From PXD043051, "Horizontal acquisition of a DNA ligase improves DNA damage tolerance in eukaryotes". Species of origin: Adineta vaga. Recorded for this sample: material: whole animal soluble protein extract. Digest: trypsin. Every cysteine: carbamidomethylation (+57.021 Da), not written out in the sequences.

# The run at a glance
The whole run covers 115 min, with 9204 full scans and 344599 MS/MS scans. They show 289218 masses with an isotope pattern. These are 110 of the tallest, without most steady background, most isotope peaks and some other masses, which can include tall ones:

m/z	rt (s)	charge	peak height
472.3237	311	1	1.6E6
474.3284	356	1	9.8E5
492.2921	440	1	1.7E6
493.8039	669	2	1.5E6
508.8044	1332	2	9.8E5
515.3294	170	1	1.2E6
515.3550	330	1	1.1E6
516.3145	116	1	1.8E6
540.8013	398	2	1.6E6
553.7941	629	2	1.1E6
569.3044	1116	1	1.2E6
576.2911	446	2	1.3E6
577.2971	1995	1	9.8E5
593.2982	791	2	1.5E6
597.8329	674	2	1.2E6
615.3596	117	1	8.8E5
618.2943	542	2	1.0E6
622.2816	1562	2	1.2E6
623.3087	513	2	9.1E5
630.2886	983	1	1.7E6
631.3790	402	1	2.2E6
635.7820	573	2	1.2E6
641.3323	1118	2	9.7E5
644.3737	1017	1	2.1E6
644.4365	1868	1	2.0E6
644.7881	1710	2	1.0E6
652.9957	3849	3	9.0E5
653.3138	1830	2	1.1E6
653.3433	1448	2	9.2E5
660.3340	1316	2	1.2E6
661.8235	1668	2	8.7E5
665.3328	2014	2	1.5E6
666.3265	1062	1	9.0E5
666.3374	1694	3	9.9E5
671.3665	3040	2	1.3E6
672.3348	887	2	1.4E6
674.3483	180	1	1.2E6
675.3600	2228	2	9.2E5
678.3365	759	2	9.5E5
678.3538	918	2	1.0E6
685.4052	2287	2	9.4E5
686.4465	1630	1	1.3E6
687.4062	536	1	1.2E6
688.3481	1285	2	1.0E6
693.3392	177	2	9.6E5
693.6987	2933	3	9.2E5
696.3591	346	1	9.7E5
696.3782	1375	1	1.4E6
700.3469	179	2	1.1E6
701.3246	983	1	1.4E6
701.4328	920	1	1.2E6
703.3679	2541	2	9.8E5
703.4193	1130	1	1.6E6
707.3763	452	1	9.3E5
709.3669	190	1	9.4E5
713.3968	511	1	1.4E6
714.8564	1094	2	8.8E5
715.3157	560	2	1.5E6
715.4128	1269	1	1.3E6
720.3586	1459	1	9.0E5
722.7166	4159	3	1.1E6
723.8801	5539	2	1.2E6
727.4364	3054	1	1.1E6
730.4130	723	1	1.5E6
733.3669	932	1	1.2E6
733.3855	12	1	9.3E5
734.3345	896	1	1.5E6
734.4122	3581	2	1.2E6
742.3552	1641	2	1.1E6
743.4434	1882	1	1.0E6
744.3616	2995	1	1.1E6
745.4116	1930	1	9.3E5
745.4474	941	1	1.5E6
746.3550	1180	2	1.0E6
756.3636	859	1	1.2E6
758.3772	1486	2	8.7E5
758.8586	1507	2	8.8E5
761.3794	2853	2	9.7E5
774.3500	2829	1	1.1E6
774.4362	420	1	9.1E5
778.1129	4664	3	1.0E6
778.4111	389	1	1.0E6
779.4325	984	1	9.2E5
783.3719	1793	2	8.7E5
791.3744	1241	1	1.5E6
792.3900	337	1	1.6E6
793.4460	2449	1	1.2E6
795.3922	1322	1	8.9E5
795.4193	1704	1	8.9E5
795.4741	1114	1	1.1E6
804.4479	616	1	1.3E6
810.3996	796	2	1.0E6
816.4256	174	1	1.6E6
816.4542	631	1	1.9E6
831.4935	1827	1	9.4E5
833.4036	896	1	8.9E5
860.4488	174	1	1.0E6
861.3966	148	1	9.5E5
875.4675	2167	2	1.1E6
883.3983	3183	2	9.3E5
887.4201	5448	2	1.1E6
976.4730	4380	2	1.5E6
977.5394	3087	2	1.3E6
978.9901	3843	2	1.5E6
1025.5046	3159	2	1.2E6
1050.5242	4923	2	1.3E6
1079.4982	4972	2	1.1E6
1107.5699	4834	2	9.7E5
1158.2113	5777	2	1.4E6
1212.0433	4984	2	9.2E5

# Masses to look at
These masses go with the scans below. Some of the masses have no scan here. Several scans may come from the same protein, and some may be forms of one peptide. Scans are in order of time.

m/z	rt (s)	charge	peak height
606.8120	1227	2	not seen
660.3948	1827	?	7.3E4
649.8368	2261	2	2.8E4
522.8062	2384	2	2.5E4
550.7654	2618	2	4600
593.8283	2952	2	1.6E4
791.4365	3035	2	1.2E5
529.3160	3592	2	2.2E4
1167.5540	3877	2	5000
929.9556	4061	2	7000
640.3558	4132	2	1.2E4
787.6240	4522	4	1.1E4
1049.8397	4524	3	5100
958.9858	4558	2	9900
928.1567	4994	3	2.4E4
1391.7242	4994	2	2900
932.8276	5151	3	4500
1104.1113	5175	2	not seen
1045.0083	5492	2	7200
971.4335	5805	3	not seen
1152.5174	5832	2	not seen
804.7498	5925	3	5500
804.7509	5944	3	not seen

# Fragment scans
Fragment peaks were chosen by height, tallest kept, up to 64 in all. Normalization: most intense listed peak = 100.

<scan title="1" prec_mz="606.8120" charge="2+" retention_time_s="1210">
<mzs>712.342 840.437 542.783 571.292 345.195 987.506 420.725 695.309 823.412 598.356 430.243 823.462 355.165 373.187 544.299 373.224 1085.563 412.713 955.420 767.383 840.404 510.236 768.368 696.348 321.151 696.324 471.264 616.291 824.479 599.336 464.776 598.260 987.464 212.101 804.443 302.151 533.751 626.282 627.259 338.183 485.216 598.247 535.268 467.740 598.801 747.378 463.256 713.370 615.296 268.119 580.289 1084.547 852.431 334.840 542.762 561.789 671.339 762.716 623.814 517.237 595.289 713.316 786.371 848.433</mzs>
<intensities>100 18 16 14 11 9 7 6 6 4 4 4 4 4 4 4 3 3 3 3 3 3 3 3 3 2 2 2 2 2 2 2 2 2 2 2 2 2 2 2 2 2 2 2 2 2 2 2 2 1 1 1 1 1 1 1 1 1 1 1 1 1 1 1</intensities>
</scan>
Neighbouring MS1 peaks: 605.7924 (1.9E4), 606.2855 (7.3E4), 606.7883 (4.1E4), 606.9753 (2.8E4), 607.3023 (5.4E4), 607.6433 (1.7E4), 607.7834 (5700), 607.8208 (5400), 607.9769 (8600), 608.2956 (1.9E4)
Explained peaks: 338.183 y_2 +YR | 712.342 y_5 +PNY | 840.437 y_6 +K | 420.725 y_6^2 | 987.506 y_7 +F | 542.783 y_8^2 +P | 571.292 y_9^2 +G | 373.187 b_4 | 598.260 y_4-NH3 | 695.309 y_5-NH3 | 823.412 y_6-NH3 | 345.195 a_4 | 212.101 int. PN | 302.151 int. GPF | 373.224 int. PFK | 430.243 int. GPFK | 747.378 int. PFKPNY
Peptide call: AGPFKPNYYR
Confidence: confident, 99%

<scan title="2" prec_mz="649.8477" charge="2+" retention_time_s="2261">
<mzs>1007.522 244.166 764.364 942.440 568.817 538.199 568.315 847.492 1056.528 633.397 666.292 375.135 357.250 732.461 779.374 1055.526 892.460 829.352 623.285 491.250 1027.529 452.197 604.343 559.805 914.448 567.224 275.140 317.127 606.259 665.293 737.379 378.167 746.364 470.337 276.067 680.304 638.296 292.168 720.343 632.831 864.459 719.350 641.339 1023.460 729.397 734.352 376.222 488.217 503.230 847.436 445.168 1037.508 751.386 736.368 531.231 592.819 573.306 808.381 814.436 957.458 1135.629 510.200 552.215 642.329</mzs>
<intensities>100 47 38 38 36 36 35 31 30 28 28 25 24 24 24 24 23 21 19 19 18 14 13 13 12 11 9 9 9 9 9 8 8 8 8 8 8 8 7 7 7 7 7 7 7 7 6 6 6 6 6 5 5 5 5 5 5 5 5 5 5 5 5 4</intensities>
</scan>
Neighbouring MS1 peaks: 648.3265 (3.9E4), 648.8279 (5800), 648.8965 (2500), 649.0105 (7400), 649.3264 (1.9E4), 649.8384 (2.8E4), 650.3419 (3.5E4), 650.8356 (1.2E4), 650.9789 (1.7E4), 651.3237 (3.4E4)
Explained peaks: 244.166 y_2 +PK | 357.250 y_3 +L | 470.337 y_4 +L | 633.397 y_5 +Y | 732.461 y_6 +V | 847.492 y_7 +D | 1007.522 y_8 +C | 1135.629 y_9 +K | 568.315 y_9^2 | 292.168 b_2 +YK | 452.197 b_3 +C | 567.224 b_4 +D | 666.292 b_5 +V | 829.352 b_6 +Y | 942.440 b_7 +L | 1055.526 b_8 +L | 559.805 y_9-NH3^2 | 275.140 b_2-NH3 | 1037.508 b_8-H2O | 638.296 a_5 | 914.448 a_7 | 1027.529 a_8 | 641.339 precursor-NH3^2 | 276.067 int. CD | 375.135 int. CDV | 376.222 int. VYL | 378.167 int. DVY | 491.250 int. DVYL | 503.230 int. KCDV | 538.199 int. CDVY | 568.817 y_9^2 13C | 1056.528 b_8 13C
Peptide call: YKCDVYLLPK
Confidence: confident, 99%

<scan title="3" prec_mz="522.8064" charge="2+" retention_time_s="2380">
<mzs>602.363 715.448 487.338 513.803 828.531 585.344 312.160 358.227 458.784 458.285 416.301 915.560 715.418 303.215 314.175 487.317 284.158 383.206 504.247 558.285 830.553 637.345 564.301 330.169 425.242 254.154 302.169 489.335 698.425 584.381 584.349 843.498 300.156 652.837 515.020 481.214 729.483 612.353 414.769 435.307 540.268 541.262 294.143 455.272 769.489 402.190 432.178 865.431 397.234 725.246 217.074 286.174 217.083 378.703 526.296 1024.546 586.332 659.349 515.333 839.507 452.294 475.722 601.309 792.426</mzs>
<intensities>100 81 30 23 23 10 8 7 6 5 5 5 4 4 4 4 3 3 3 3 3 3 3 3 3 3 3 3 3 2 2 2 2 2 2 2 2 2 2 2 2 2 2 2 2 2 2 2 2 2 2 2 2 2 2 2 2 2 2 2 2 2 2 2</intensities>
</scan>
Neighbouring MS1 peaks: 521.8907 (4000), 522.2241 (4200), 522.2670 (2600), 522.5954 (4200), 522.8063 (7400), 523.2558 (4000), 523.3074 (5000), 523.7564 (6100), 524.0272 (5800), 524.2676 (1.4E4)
Explained peaks: 303.215 y_2 +KR | 416.301 y_3 +I | 487.338 y_4 +A | 602.363 y_5 +D | 715.448 y_6 +I | 358.227 y_6^2 | 828.531 y_7 +I | 414.769 y_7^2 | 915.560 y_8 +S | 458.285 y_8^2 | 217.083 b_2 +ES | 330.169 b_3 +I | 558.285 b_5 +ID | 584.349 y_5-H2O | 585.344 y_5-NH3 | 698.425 y_6-NH3 | 312.160 b_3-H2O | 425.242 b_4-H2O | 540.268 b_5-H2O | 302.169 a_3 | 513.803 precursor-H2O^2 | 300.156 int. IDA
Peptide call: ESIIDAIKR
Confidence: confident, 99%

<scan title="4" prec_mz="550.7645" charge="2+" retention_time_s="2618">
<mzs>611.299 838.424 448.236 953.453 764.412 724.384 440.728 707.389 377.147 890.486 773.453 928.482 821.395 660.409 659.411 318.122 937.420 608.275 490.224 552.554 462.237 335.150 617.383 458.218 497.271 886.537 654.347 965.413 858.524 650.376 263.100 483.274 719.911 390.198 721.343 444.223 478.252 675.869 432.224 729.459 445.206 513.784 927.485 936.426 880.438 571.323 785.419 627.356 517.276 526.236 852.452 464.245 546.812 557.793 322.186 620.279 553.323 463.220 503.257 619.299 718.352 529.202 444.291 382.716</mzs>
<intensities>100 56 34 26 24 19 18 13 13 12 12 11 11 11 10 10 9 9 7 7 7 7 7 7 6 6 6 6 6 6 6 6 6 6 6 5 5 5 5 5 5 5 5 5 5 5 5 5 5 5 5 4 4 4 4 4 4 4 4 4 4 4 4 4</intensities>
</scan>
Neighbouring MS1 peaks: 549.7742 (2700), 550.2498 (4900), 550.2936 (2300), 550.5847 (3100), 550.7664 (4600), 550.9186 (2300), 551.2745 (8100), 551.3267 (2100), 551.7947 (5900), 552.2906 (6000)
Explained peaks: 335.150 y_2 +CR | 448.236 y_3 +L | 611.299 y_4 +Y | 724.384 y_5 +L | 838.424 y_6 +N | 953.453 y_7 +D | 263.100 b_2 +FD | 377.147 b_3 +N | 318.122 y_2-NH3 | 821.395 y_6-NH3 | 936.426 y_7-NH3
Peptide call: FDNLYLCR
Confidence: confident, 99%

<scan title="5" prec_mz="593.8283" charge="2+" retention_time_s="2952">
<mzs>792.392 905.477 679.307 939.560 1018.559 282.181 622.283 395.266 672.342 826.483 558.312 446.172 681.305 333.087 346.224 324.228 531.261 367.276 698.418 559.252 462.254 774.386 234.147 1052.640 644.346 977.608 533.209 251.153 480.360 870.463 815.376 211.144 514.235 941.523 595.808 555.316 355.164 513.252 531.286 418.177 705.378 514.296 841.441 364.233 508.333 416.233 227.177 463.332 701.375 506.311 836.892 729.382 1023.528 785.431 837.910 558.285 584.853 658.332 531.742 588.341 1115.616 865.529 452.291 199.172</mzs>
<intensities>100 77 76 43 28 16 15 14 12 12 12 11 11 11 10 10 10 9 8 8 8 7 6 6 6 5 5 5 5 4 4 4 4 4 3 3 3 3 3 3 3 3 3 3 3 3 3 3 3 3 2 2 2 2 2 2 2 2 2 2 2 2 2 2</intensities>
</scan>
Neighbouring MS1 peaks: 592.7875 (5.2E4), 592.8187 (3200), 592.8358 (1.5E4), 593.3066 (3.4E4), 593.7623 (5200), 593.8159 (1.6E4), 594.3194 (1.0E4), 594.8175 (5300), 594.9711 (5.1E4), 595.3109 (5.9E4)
Explained peaks: none
Peptide call: unassigned

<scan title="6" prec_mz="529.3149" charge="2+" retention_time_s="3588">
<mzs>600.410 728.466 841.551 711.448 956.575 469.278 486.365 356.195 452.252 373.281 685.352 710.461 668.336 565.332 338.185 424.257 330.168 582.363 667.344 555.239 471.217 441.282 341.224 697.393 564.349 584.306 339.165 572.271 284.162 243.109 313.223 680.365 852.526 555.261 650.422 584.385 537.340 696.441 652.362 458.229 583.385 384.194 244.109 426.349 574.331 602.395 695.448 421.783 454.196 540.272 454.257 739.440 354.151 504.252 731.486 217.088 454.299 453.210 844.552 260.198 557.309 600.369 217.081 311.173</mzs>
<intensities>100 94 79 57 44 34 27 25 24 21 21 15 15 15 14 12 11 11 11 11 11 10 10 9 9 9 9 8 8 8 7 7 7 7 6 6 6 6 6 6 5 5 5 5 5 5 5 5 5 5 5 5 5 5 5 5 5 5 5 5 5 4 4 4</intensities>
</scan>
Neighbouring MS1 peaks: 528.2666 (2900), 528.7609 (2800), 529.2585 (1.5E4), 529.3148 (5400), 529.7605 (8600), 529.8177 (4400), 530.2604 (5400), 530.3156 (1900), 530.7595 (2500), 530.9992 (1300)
Explained peaks: 260.198 y_2 +LK | 373.281 y_3 +L | 486.365 y_4 +L | 600.410 y_5 +N | 728.466 y_6 +Q | 841.551 y_7 +L | 956.575 y_8 +D | 217.081 b_2 +TD | 330.168 b_3 +L | 458.229 b_4 +Q | 572.271 b_5 +N | 685.352 b_6 +L | 583.385 y_5-NH3 | 711.448 y_6-NH3 | 555.239 b_5-NH3 | 667.344 b_6-H2O | 668.336 b_6-NH3 | 243.109 int. QN | 356.195 int. LQN | 454.299 int. NLLL | 469.278 int. LQNL | 471.217 int. DLQN
Peptide call: TDLQNLLLK
Confidence: confident, 99%

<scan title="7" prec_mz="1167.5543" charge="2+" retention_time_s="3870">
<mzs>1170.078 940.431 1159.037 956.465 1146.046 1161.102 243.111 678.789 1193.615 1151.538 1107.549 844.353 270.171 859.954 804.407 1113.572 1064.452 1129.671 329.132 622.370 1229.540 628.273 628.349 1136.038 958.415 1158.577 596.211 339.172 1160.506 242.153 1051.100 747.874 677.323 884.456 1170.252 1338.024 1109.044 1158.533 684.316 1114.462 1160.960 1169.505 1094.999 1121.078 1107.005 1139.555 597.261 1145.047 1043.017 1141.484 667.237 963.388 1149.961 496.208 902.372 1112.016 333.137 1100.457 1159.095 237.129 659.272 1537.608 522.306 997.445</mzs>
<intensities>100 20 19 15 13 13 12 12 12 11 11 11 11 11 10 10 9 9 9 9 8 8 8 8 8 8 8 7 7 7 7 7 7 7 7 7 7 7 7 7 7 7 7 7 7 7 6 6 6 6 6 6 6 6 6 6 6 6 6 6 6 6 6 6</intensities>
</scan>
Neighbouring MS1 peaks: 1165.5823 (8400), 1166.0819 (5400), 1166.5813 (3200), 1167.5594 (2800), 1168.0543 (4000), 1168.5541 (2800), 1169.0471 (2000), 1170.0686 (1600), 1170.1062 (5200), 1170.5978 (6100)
Explained peaks: 522.306 y_4 | 1193.615 y_10 | 940.431 y_16^2 | 243.111 b_3 +NGA | 1141.484 b_11 | 628.273 b_12^2 +N | 678.789 b_13^2 +T | 339.172 b_4-NH3 | 1158.533 precursor-H2O^2 | 1159.037 precursor-NH3^2
Peptide call: NGAIVCNMGHSNTEIDVSFLR
Confidence: probable, 90%

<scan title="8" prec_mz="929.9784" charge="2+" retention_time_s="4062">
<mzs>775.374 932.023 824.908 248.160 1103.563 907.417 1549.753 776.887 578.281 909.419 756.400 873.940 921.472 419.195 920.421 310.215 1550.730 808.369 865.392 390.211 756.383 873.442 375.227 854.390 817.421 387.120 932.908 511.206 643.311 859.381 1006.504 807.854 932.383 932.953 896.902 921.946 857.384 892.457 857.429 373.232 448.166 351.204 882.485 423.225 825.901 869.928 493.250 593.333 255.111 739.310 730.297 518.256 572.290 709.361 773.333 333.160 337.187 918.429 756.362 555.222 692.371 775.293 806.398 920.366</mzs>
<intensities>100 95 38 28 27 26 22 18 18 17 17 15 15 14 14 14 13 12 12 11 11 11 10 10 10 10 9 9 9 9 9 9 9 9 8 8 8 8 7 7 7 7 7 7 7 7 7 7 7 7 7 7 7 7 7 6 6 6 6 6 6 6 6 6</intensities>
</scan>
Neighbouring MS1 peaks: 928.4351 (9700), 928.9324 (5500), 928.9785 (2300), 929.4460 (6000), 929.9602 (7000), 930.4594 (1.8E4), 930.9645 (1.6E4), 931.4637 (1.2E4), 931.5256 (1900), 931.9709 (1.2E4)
Explained peaks: 248.160 y_2 +TK | 578.281 y_6 | 806.398 y_8 +DI | 1006.504 y_10 +SI | 1103.563 y_11 +P | 1549.753 y_15 | 775.374 y_15^2 | 824.908 y_16^2 +V | 873.442 y_17^2 +P | 310.215 b_3 +IPV | 593.333 b_6 +PEG | 756.400 b_7 +Y | 921.472 precursor-NH3^2 | 423.225 int. PVPE | 643.311 int. PVPEGY | 873.940 y_17^2 13C
Peptide call: IPVPEGYPSIDIGSADTK
Confidence: confident, 99%

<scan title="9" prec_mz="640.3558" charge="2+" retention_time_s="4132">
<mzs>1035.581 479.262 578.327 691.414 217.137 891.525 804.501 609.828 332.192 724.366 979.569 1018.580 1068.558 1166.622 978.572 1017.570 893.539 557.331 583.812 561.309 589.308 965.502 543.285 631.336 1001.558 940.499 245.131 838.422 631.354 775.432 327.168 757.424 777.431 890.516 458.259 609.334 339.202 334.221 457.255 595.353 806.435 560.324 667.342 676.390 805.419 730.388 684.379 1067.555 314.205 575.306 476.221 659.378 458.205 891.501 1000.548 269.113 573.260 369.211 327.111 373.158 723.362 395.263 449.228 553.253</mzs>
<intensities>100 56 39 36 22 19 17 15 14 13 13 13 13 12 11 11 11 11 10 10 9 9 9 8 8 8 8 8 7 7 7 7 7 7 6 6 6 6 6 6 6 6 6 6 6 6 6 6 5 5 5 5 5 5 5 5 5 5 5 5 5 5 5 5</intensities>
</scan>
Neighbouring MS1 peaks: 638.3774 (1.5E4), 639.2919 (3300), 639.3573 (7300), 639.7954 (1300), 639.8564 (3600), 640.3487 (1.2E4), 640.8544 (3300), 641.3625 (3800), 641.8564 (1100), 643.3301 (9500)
Explained peaks: 332.192 y_3 +ANK | 479.262 y_4 +F | 578.327 y_5 +V | 691.414 y_6 +L | 804.501 y_7 +L | 891.525 y_8 +S | 978.572 y_9 +S | 1035.581 y_10 +G | 1166.622 y_11 +M | 583.812 y_11^2 | 245.131 b_2 +LM | 476.221 b_5 +GSS | 589.308 b_6 +L | 561.309 y_5-NH3 | 1017.570 y_10-H2O | 575.306 y_11-NH3^2 | 458.205 b_5-H2O | 684.379 b_7-H2O | 1001.558 b_10-H2O | 217.137 a_2 | 631.354 precursor-H2O^2 | 314.205 int. SLL | 979.569 y_9 13C | 1018.580 y_10-H2O 13C
Peptide call: LMGSSLLVFANK
Confidence: confident, 99%

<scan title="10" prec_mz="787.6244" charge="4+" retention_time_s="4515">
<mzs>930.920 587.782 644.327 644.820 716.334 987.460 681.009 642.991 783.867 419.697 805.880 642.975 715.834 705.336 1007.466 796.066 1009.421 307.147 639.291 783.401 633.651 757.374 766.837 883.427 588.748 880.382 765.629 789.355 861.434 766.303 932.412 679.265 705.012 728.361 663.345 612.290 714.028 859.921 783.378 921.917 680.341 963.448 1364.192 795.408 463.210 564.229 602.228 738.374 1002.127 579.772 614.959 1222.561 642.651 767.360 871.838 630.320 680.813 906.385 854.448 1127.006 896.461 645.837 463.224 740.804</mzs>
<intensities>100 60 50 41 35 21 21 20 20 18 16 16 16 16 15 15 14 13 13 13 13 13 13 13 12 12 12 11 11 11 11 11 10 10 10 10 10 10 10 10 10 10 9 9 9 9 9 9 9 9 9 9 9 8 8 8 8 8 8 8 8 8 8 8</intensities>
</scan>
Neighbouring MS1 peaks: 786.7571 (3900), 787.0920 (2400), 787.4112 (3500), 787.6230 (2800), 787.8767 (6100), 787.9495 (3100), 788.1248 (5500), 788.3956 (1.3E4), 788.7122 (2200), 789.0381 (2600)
Explained peaks: 307.147 y_2 +CK | 679.265 y_5 +DEQ | 766.303 y_6 +S | 1222.561 y_10 | 715.834 y_12^2 +AH | 930.920 y_16^2 | 987.460 y_17^2 +L | 587.782 b_10^2 | 644.327 b_11^2 +L | 728.361 b_13^2 +PA | 963.448 b_17^2 | 642.651 b_17^3 | 680.341 b_18^3 +L | 714.028 b_19^3 +T | 921.917 y_16-H2O^2 | 906.385 b_8-H2O | 783.378 precursor-NH3^4 | 639.291 int. PAFDAH
Peptide call: KMDEYVASLHLPAFDAHLTELSDEQCK
Confidence: probable, 90%

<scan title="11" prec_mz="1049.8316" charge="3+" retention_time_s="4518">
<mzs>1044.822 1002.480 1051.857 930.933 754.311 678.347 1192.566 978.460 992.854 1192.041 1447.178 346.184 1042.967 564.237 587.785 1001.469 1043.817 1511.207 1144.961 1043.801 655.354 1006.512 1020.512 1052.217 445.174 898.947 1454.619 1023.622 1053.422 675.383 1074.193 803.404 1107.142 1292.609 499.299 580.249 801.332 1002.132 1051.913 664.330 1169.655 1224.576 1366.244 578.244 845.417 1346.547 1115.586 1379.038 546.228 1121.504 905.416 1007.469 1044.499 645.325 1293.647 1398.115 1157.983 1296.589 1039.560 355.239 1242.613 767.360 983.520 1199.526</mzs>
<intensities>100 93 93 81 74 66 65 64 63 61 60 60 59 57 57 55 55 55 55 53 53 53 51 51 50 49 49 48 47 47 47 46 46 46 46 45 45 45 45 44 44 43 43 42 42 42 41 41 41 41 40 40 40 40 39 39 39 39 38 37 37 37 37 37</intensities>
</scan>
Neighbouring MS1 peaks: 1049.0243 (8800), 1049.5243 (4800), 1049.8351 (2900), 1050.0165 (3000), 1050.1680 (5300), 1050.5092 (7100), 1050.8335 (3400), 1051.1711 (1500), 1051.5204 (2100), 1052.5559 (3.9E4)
Explained peaks: 564.237 y_4 | 930.933 y_16^2 | 587.785 b_10^2 | 1292.609 b_23^2 | 546.228 y_4-H2O | 978.460 y_17-H2O^2 | 1043.817 precursor-H2O^3
Peptide call: KMDEYVASLHLPAFDAHLTELSDEQCK
Confidence: possible, 55%

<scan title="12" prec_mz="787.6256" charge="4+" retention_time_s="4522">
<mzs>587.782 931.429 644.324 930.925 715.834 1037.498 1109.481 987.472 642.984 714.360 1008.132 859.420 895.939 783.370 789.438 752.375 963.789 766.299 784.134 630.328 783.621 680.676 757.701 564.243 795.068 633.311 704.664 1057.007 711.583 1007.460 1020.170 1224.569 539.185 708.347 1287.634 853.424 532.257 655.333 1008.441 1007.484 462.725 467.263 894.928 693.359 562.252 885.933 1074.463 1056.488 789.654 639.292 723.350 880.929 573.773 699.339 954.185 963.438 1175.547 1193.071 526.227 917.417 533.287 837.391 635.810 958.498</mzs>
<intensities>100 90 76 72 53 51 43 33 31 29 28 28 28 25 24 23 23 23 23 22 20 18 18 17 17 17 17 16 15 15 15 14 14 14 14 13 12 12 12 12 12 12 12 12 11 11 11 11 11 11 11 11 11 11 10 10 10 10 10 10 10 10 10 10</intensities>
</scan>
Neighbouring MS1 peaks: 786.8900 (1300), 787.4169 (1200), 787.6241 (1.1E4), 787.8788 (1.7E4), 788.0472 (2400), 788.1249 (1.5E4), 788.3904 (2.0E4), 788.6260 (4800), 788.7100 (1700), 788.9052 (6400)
Same precursor as scan 10 and at about the same time. Shared peaks include that scan's b_10^2, b_11^2, y_6, y_12^2, y_16^2 and y_17^2.
Explained peaks: 564.243 y_4 | 766.299 y_6 +SD | 1008.441 y_8 +EL | 1109.481 y_9 +T | 715.834 y_12^2 +AHL | 930.925 y_16^2 | 987.472 y_17^2 +L | 963.438 y_25^3 | 837.391 b_7 | 1037.498 b_9 +SL | 587.782 b_10^2 +H | 1287.634 b_11 +L | 644.324 b_11^2 | 859.420 b_15^2 | 894.928 b_16^2 +A | 635.810 b_11-NH3^2 | 885.933 b_16-H2O^2 | 783.370 precursor-NH3^4 | 539.185 int. MDEY | 639.292 int. PAFDAH | 783.621 precursor-NH3^4 13C | 931.429 y_16^2 13C
Peptide call: KMDEYVASLHLPAFDAHLTELSDEQCK
Confidence: probable, 90%

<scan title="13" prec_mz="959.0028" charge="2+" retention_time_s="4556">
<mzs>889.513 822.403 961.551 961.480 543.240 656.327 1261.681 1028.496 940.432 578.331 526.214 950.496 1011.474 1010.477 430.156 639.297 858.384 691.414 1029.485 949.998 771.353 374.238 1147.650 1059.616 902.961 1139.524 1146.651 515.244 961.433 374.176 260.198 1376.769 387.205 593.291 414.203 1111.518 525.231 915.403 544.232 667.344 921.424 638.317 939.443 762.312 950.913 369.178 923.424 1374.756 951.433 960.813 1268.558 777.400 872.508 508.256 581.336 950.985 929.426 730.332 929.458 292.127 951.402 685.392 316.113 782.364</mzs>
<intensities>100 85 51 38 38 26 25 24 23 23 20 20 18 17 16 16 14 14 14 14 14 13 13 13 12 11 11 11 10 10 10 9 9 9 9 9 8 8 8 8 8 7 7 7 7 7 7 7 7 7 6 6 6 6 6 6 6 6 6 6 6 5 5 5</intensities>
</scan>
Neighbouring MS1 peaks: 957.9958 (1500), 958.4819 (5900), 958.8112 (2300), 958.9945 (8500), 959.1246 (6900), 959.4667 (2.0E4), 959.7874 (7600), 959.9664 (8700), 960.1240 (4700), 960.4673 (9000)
Explained peaks: 260.198 y_2 +IK | 374.238 y_3 +N | 578.331 y_5 +GF | 691.414 y_6 +L | 889.513 y_8 +PT | 1059.616 y_10 +VA | 1146.651 y_11 +S | 1261.681 y_12 +D | 1374.756 y_13 +I | 414.203 b_4 | 543.240 b_5 +E | 656.327 b_6 +I | 771.353 b_7 +D | 858.384 b_8 +S | 1028.496 b_10 +VA | 525.231 b_5-H2O | 526.214 b_5-NH3 | 638.317 b_6-H2O | 639.297 b_6-NH3 | 939.443 b_9-H2O | 940.432 b_9-NH3 | 1010.477 b_10-H2O | 1011.474 b_10-NH3 | 515.244 a_5 | 949.998 precursor-H2O^2 | 950.496 precursor-NH3^2 | 316.113 int. GEE | 430.156 int. NGEE | 1147.650 y_11 13C
Peptide call: INGEEIDSVAPTLGFNIK
Confidence: confident, 99%

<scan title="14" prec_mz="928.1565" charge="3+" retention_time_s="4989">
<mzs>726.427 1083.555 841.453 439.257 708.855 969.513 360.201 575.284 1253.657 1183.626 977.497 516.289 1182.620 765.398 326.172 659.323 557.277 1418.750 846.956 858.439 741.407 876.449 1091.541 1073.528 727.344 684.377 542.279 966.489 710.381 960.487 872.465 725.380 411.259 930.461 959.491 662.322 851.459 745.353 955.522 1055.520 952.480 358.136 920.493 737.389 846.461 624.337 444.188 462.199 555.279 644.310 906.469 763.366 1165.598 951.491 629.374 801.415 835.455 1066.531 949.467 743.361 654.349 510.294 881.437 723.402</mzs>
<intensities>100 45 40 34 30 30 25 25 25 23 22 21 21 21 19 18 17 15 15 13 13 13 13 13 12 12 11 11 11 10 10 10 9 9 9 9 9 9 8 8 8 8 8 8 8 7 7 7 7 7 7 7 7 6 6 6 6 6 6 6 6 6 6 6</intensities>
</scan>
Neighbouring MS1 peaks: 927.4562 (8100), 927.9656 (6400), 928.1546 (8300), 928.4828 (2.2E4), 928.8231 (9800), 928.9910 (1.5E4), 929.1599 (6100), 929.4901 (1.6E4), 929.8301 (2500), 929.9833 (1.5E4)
Explained peaks: 360.201 y_3 +QGR | 516.289 y_5 +GV | 629.374 y_6 +L | 726.427 y_7 +P | 841.453 y_8 +D | 969.513 y_9 +Q | 1083.555 y_10 +N | 542.279 y_10^2 | 1182.620 y_11 +V | 1253.657 y_12 +A | 846.461 y_16^2 | 462.199 b_5 | 575.284 b_6 +L | 662.322 b_7 +S | 763.366 b_8 +T | 876.449 b_9 +L | 977.497 b_10 +T | 1091.541 b_11 +N | 951.491 y_9-H2O | 952.480 y_9-NH3 | 1066.531 y_10-NH3 | 1165.598 y_11-NH3 | 444.188 b_5-H2O | 557.277 b_6-H2O | 644.310 b_7-H2O | 745.353 b_8-H2O | 858.439 b_9-H2O | 959.491 b_10-H2O | 1073.528 b_11-H2O | 326.172 int. PEV | 358.136 int. NQD | 439.257 int. PEVI | 510.294 int. PEVIA | 846.956 y_16^2 13C | 960.487 b_10-H2O 13C | 1183.626 y_11 13C
Peptide call: MSAATLSTLTNPEVIAVNQDPLGVQGR
Confidence: confident, 99%

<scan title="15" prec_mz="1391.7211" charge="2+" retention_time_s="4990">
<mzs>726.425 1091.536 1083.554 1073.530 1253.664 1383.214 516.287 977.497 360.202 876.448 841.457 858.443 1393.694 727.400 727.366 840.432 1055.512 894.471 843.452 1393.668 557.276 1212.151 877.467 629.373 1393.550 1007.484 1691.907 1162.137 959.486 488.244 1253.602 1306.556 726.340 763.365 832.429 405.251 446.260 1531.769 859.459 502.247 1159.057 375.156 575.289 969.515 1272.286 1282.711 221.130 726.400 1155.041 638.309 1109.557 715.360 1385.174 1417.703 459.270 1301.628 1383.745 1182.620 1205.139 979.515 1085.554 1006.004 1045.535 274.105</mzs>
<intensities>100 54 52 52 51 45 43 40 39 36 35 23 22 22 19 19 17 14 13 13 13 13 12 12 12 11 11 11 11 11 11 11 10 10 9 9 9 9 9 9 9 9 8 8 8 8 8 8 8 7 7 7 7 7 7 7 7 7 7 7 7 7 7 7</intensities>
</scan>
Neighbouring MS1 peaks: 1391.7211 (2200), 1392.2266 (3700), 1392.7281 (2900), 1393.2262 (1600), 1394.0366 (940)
The same neutral mass as scan 14, at another charge and at about the same time. Recurring here: that scan's y_5, y_6, y_7, y_8, y_9, y_10, y_11 and y_12.
Explained peaks: 360.202 y_3 +QGR | 459.270 y_4 +V | 516.287 y_5 +G | 629.373 y_6 +L | 726.425 y_7 +P | 841.457 y_8 +D | 969.515 y_9 +Q | 1083.554 y_10 +N | 1182.620 y_11 +V | 1253.664 y_12 +A | 1691.907 y_16 | 1282.711 y_25^2 | 575.289 b_6 | 763.365 b_8 +ST | 876.448 b_9 +L | 977.497 b_10 +T | 1091.536 b_11 +N | 894.471 y_17-H2O^2 | 557.276 b_6-H2O | 858.443 b_9-H2O | 959.486 b_10-H2O | 1073.530 b_11-H2O | 1383.214 precursor-NH3^2
Peptide call: MSAATLSTLTNPEVIAVNQDPLGVQGR
Confidence: confident, 99%

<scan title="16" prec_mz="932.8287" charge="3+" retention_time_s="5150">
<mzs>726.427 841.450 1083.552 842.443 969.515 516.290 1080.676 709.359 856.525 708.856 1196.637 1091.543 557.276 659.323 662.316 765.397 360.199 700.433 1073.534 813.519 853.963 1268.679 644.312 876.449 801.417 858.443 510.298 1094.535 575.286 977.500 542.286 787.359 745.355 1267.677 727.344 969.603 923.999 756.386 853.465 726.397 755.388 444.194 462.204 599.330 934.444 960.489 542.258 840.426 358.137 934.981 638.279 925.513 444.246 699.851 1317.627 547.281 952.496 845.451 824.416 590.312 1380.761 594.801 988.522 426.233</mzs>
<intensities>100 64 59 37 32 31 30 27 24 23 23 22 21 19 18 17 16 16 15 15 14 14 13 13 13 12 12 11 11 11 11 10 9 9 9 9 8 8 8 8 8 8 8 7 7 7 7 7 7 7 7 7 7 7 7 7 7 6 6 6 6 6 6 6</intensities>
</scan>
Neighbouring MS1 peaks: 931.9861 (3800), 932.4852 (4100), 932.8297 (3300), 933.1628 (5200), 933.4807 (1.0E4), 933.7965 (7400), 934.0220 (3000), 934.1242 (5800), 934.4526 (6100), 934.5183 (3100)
Explained peaks: none
Peptide call: unknown

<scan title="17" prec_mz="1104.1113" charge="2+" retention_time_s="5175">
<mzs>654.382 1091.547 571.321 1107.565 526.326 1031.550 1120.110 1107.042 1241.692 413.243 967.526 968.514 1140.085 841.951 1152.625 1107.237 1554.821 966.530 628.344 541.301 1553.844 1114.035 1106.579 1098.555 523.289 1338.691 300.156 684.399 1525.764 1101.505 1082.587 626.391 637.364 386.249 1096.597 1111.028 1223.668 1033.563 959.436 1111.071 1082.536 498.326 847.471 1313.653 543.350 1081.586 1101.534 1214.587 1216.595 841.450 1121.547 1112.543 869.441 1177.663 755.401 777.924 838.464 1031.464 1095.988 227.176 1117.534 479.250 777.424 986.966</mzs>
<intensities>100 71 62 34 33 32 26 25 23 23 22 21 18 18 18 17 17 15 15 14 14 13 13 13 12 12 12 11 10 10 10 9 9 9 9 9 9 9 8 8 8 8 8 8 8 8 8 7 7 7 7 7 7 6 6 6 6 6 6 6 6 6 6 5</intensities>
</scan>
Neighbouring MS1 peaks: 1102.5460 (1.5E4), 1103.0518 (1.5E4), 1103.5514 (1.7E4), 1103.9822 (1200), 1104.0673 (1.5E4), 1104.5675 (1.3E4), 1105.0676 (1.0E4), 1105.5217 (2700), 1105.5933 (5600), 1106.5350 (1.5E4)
Explained peaks: 571.321 y_5 | 684.399 y_6 +L | 847.471 y_7 +Y | 1031.550 y_9 +PS | 1241.692 y_11 +PL | 1553.844 y_14 +PSQ | 777.424 y_14^2 | 841.450 y_15^2 +Q | 300.156 b_3 +LAD | 413.243 b_4 +I | 526.326 b_5 +L | 654.382 b_6 +Q | 838.464 b_8 +PS | 966.530 b_9 +Q | 1223.668 y_11-H2O | 637.364 b_6-NH3 | 626.391 a_6 | 523.289 int. PSQPL | 777.924 y_14^2 13C
Peptide call: LADILQPSQPLPSYLPEIGR
Confidence: confident, 99%

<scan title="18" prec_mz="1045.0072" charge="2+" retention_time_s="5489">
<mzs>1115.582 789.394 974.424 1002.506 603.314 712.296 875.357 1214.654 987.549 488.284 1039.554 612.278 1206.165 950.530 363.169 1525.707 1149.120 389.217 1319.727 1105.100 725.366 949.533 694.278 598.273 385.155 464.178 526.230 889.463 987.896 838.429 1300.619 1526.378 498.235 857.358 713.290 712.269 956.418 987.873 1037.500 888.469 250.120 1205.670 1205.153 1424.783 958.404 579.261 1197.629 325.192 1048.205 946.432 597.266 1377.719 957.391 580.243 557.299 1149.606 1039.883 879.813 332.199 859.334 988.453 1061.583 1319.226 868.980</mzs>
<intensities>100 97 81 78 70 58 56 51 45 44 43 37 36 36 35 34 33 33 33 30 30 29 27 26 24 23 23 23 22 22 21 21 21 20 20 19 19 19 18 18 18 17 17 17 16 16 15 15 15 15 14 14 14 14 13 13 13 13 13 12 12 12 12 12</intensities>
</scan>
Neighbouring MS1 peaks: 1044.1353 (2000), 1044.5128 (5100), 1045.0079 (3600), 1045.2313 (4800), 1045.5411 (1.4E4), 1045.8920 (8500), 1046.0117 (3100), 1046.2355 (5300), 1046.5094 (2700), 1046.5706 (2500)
Explained peaks: 332.199 y_3 +GQK | 389.217 y_4 +G | 488.284 y_5 +V | 603.314 y_6 +D | 789.394 y_7 +W | 888.469 y_8 +V | 1002.506 y_9 +N | 1115.582 y_10 +L | 1214.654 y_11 +V | 1377.719 y_12 +Y | 363.169 b_3 +TFN | 526.230 b_4 +Y | 597.266 b_5 +A | 712.296 b_6 +D | 875.357 b_7 +Y | 974.424 b_8 +V | 1300.619 b_11 +LNV | 1197.629 y_11-NH3 | 579.261 b_5-H2O | 580.243 b_5-NH3 | 694.278 b_6-H2O | 857.358 b_7-H2O | 956.418 b_8-H2O | 957.391 b_8-NH3 | 498.235 a_4 | 946.432 a_8 | 464.178 int. NYAD
Peptide call: TFNYADYVLNVWDVGGQK
Confidence: confident, 99%

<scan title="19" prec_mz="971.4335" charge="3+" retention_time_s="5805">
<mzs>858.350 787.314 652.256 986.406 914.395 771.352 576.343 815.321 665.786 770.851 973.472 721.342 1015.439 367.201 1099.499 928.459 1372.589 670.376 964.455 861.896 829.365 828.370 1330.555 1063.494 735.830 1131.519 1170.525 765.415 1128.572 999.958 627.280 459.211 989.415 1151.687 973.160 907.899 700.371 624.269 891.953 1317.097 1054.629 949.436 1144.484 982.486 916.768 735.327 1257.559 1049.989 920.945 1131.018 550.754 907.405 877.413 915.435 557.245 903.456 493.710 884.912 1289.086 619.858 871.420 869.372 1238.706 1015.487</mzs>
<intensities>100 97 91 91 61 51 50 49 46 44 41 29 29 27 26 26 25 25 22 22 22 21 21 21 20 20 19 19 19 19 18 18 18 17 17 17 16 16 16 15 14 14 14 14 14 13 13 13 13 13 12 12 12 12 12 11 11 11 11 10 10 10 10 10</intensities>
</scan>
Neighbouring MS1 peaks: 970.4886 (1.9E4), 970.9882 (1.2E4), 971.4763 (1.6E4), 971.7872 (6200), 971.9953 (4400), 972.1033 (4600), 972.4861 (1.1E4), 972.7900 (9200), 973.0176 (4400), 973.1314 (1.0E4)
Explained peaks: 367.201 y_3 +GYK | 627.280 y_5 +ME | 787.314 y_6 +C | 858.350 y_7 +A | 986.406 y_8 +Q | 493.710 y_8^2 | 1099.499 y_9 +L | 1170.525 y_10 +A | 1330.555 y_11 +C | 665.786 y_11^2 | 770.851 y_13^2 +PI | 828.370 y_14^2 +D | 884.912 y_15^2 +I | 949.436 y_16^2 +E | 999.958 y_17^2 +T | 1131.018 y_19^2 +YV | 652.256 b_6 | 815.321 b_7 +Y | 914.395 b_8 +V | 1015.439 b_9 +T | 1144.484 b_10 +E | 1257.559 b_11 +I | 1372.589 b_12 +D | 624.269 a_6 | 459.211 int. TEID | 771.352 y_13^2 13C | 1131.519 y_19^2 13C
Peptide call: GMGCFVYVTEIDPICALQACMEGYK
Confidence: confident, 99%

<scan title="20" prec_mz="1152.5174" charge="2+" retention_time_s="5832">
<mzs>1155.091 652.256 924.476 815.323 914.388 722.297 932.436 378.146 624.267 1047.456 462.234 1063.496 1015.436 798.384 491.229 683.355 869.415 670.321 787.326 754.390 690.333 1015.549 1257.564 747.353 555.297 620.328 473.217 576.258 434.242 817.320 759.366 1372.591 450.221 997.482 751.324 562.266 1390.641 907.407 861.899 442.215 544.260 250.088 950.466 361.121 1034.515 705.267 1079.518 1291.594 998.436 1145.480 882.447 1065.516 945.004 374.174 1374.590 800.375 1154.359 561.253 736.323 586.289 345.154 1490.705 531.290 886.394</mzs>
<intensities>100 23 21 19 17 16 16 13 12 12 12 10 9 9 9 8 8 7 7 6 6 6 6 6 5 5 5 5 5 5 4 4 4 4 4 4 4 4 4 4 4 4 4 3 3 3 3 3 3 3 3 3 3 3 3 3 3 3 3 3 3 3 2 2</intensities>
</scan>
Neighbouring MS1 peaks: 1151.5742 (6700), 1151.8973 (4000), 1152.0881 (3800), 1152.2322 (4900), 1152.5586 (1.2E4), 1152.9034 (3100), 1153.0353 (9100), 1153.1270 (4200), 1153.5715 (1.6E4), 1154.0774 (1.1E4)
Against scan 19, this peptide measures about 608.26 Da lighter. Shared peaks include that scan's b_6, b_7, b_8, b_9, b_11 and b_12. Moved by the same mass: scan 19's y_7 to 250.088 (y_2 here), y_8 to 378.146 (y_3 here), y_9 to 491.229 (y_4 here), y_10 to 562.266 (y_5 here), y_11 to 722.297 (y_6 here).
Explained peaks: 250.088 y_2 +AC | 378.146 y_3 +Q | 491.229 y_4 +L | 562.266 y_5 +A | 722.297 y_6 +C | 932.436 y_8 +PI | 1047.456 y_9 +D | 1390.641 y_12 +TEI | 652.256 b_6 | 815.323 b_7 +Y | 914.388 b_8 +V | 1015.436 b_9 +T | 1257.564 b_11 +EI | 1372.591 b_12 +D | 361.121 y_3-NH3 | 473.217 y_4-H2O | 705.267 y_6-NH3 | 624.267 a_6 | 787.326 a_7 | 886.394 a_8 | 442.215 int. PICA | 555.297 int. PICAL | 683.355 int. PICALQ
Peptide call: GMGCFVYVTEIDPICALQAC
Confidence: confident, 99%

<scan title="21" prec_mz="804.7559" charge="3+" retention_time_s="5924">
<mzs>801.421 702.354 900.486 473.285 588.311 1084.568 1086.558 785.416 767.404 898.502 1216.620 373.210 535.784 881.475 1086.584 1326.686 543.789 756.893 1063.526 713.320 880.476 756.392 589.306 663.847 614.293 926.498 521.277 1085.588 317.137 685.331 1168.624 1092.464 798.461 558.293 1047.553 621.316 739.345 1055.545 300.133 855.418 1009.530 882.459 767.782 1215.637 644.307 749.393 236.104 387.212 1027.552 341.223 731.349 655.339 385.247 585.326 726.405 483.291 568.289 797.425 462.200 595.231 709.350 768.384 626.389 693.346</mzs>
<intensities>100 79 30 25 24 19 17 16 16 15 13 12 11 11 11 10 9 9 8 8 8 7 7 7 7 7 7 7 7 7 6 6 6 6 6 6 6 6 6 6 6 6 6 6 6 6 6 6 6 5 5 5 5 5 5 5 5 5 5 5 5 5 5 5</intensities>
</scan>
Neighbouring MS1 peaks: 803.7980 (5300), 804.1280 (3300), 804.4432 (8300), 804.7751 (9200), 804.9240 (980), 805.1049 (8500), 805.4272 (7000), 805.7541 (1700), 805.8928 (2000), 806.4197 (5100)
Explained peaks: 473.285 y_4 | 588.311 y_5 +D | 702.354 y_6 +N | 801.421 y_7 +V | 373.210 b_4 | 558.293 b_6 +GQ | 785.416 b_8 +NL | 898.502 b_9 +L | 1027.552 b_10 +E | 1084.568 b_11 +G | 685.331 y_6-NH3 | 767.404 b_8-H2O | 768.384 b_8-NH3 | 881.475 b_9-NH3 | 1009.530 b_10-H2O | 300.133 int. GQN
Peptide call: SALTGQNLLEGIDWLVNDVAQR
Confidence: probable, 90%

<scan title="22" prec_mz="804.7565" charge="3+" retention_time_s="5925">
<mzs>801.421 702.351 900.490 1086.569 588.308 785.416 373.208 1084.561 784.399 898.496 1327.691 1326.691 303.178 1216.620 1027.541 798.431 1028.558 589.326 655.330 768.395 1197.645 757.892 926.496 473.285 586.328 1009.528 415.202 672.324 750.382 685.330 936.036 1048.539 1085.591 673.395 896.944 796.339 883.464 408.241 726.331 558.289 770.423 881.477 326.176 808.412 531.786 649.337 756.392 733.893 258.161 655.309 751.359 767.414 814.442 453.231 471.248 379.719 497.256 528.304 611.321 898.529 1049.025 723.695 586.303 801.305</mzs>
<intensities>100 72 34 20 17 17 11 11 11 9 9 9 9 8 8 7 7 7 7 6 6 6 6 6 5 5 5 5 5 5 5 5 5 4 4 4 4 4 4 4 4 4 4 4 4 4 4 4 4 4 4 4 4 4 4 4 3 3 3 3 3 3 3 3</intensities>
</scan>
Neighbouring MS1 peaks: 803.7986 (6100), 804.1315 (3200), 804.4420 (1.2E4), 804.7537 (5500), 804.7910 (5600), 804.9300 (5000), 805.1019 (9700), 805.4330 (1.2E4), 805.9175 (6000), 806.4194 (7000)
Same precursor as scan 21 and at about the same time. Shared peaks include scan 21's b_8, b_9, b_10, b_11, y_4, y_5, y_6 and y_7.
Explained peaks: 303.178 y_2 +QR | 473.285 y_4 +VA | 588.308 y_5 +D | 702.351 y_6 +N | 801.421 y_7 +V | 757.892 y_13^2 | 373.208 b_4 | 558.289 b_6 +GQ | 672.324 b_7 +N | 785.416 b_8 +L | 898.496 b_9 +L | 1027.541 b_10 +E | 1084.561 b_11 +G | 1197.645 b_12 +I | 685.330 y_6-NH3 | 784.399 y_7-NH3 | 655.309 b_7-NH3 | 767.414 b_8-H2O | 768.395 b_8-NH3 | 881.477 b_9-NH3 | 1009.528 b_10-H2O
Peptide call: SALTGQNLLEGIDWLVNDVAQR
Confidence: confident, 99%

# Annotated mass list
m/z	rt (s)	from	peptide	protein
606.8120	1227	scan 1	AGPFKPNYYR	Adenosylhomocysteinase (A0A819DWP1)
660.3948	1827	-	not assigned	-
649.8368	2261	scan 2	YKCDVYLLPK	Adenosylhomocysteinase (A0A819DWP1)
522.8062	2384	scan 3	ESIIDAIKR	Adenosylhomocysteinase (A0A819DWP1)
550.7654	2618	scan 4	FDNLYLCR	Adenosylhomocysteinase (A0A819DWP1)
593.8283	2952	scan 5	not assigned	-
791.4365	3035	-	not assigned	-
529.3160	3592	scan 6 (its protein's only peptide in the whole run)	TDLQNLLLK	Vitellogenin domain-containing protein (A0A818UGG8) (rests on one peptide)
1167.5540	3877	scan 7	NGAIVCNMGHSNTEIDVSFLR	Adenosylhomocysteinase (A0A819DWP1)
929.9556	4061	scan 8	IPVPEGYPSIDIGSADTK	Predicted dienelactone hydrolase-like protein (B3G4B3)
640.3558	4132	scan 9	LMGSSLLVFANK	Adenosylhomocysteinase (A0A819DWP1)
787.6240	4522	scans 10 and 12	KMDEYVASLHLPAFDAHLTELSDEQCK	Adenosylhomocysteinase (A0A819DWP1)
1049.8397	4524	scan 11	KMDEYVASLHLPAFDAHLTELSDEQCK (uncertain)	Adenosylhomocysteinase (A0A819DWP1), if the peptide is right
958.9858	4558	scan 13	INGEEIDSVAPTLGFNIK	Adenosylhomocysteinase (A0A819DWP1)
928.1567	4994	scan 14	MSAATLSTLTNPEVIAVNQDPLGVQGR	Alpha-galactosidase (A0A813NSV8)
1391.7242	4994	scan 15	MSAATLSTLTNPEVIAVNQDPLGVQGR	Alpha-galactosidase (A0A813NSV8)
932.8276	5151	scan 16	not assigned	-
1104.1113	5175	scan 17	LADILQPSQPLPSYLPEIGR	Predicted dienelactone hydrolase-like protein (B3G4B3)
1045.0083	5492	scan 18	TFNYADYVLNVWDVGGQK	Adenosylhomocysteinase (A0A819DWP1)
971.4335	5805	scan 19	GMGCFVYVTEIDPICALQACMEGYK	Adenosylhomocysteinase (A0A819DWP1)
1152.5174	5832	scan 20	GMGCFVYVTEIDPICALQAC	Adenosylhomocysteinase (A0A819DWP1)
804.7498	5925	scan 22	SALTGQNLLEGIDWLVNDVAQR	Adenosylhomocysteinase (A0A819DWP1)
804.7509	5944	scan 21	SALTGQNLLEGIDWLVNDVAQR	Adenosylhomocysteinase (A0A819DWP1)

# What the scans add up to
- Scans 1, 2, 3, 4, 7, 9, 10, 12, 13, 18, 19, 20, 21 and 22: 12 peptides of Adenosylhomocysteinase (OKA104_LOCUS20878, A0A819DWP1, Adineta steineri). These scans cover residues 295-311, 340-364, 398-418, 488-524, 531-540, 586-621, 665-676 and 708-729 of its 734 residues. Scan 11 may belong here too.
- Scans 8 and 17: 2 peptides of Predicted dienelactone hydrolase-like protein (B3G4B3, Adineta vaga). These scans cover residues 98-115 and 394-413 of its 658 residues.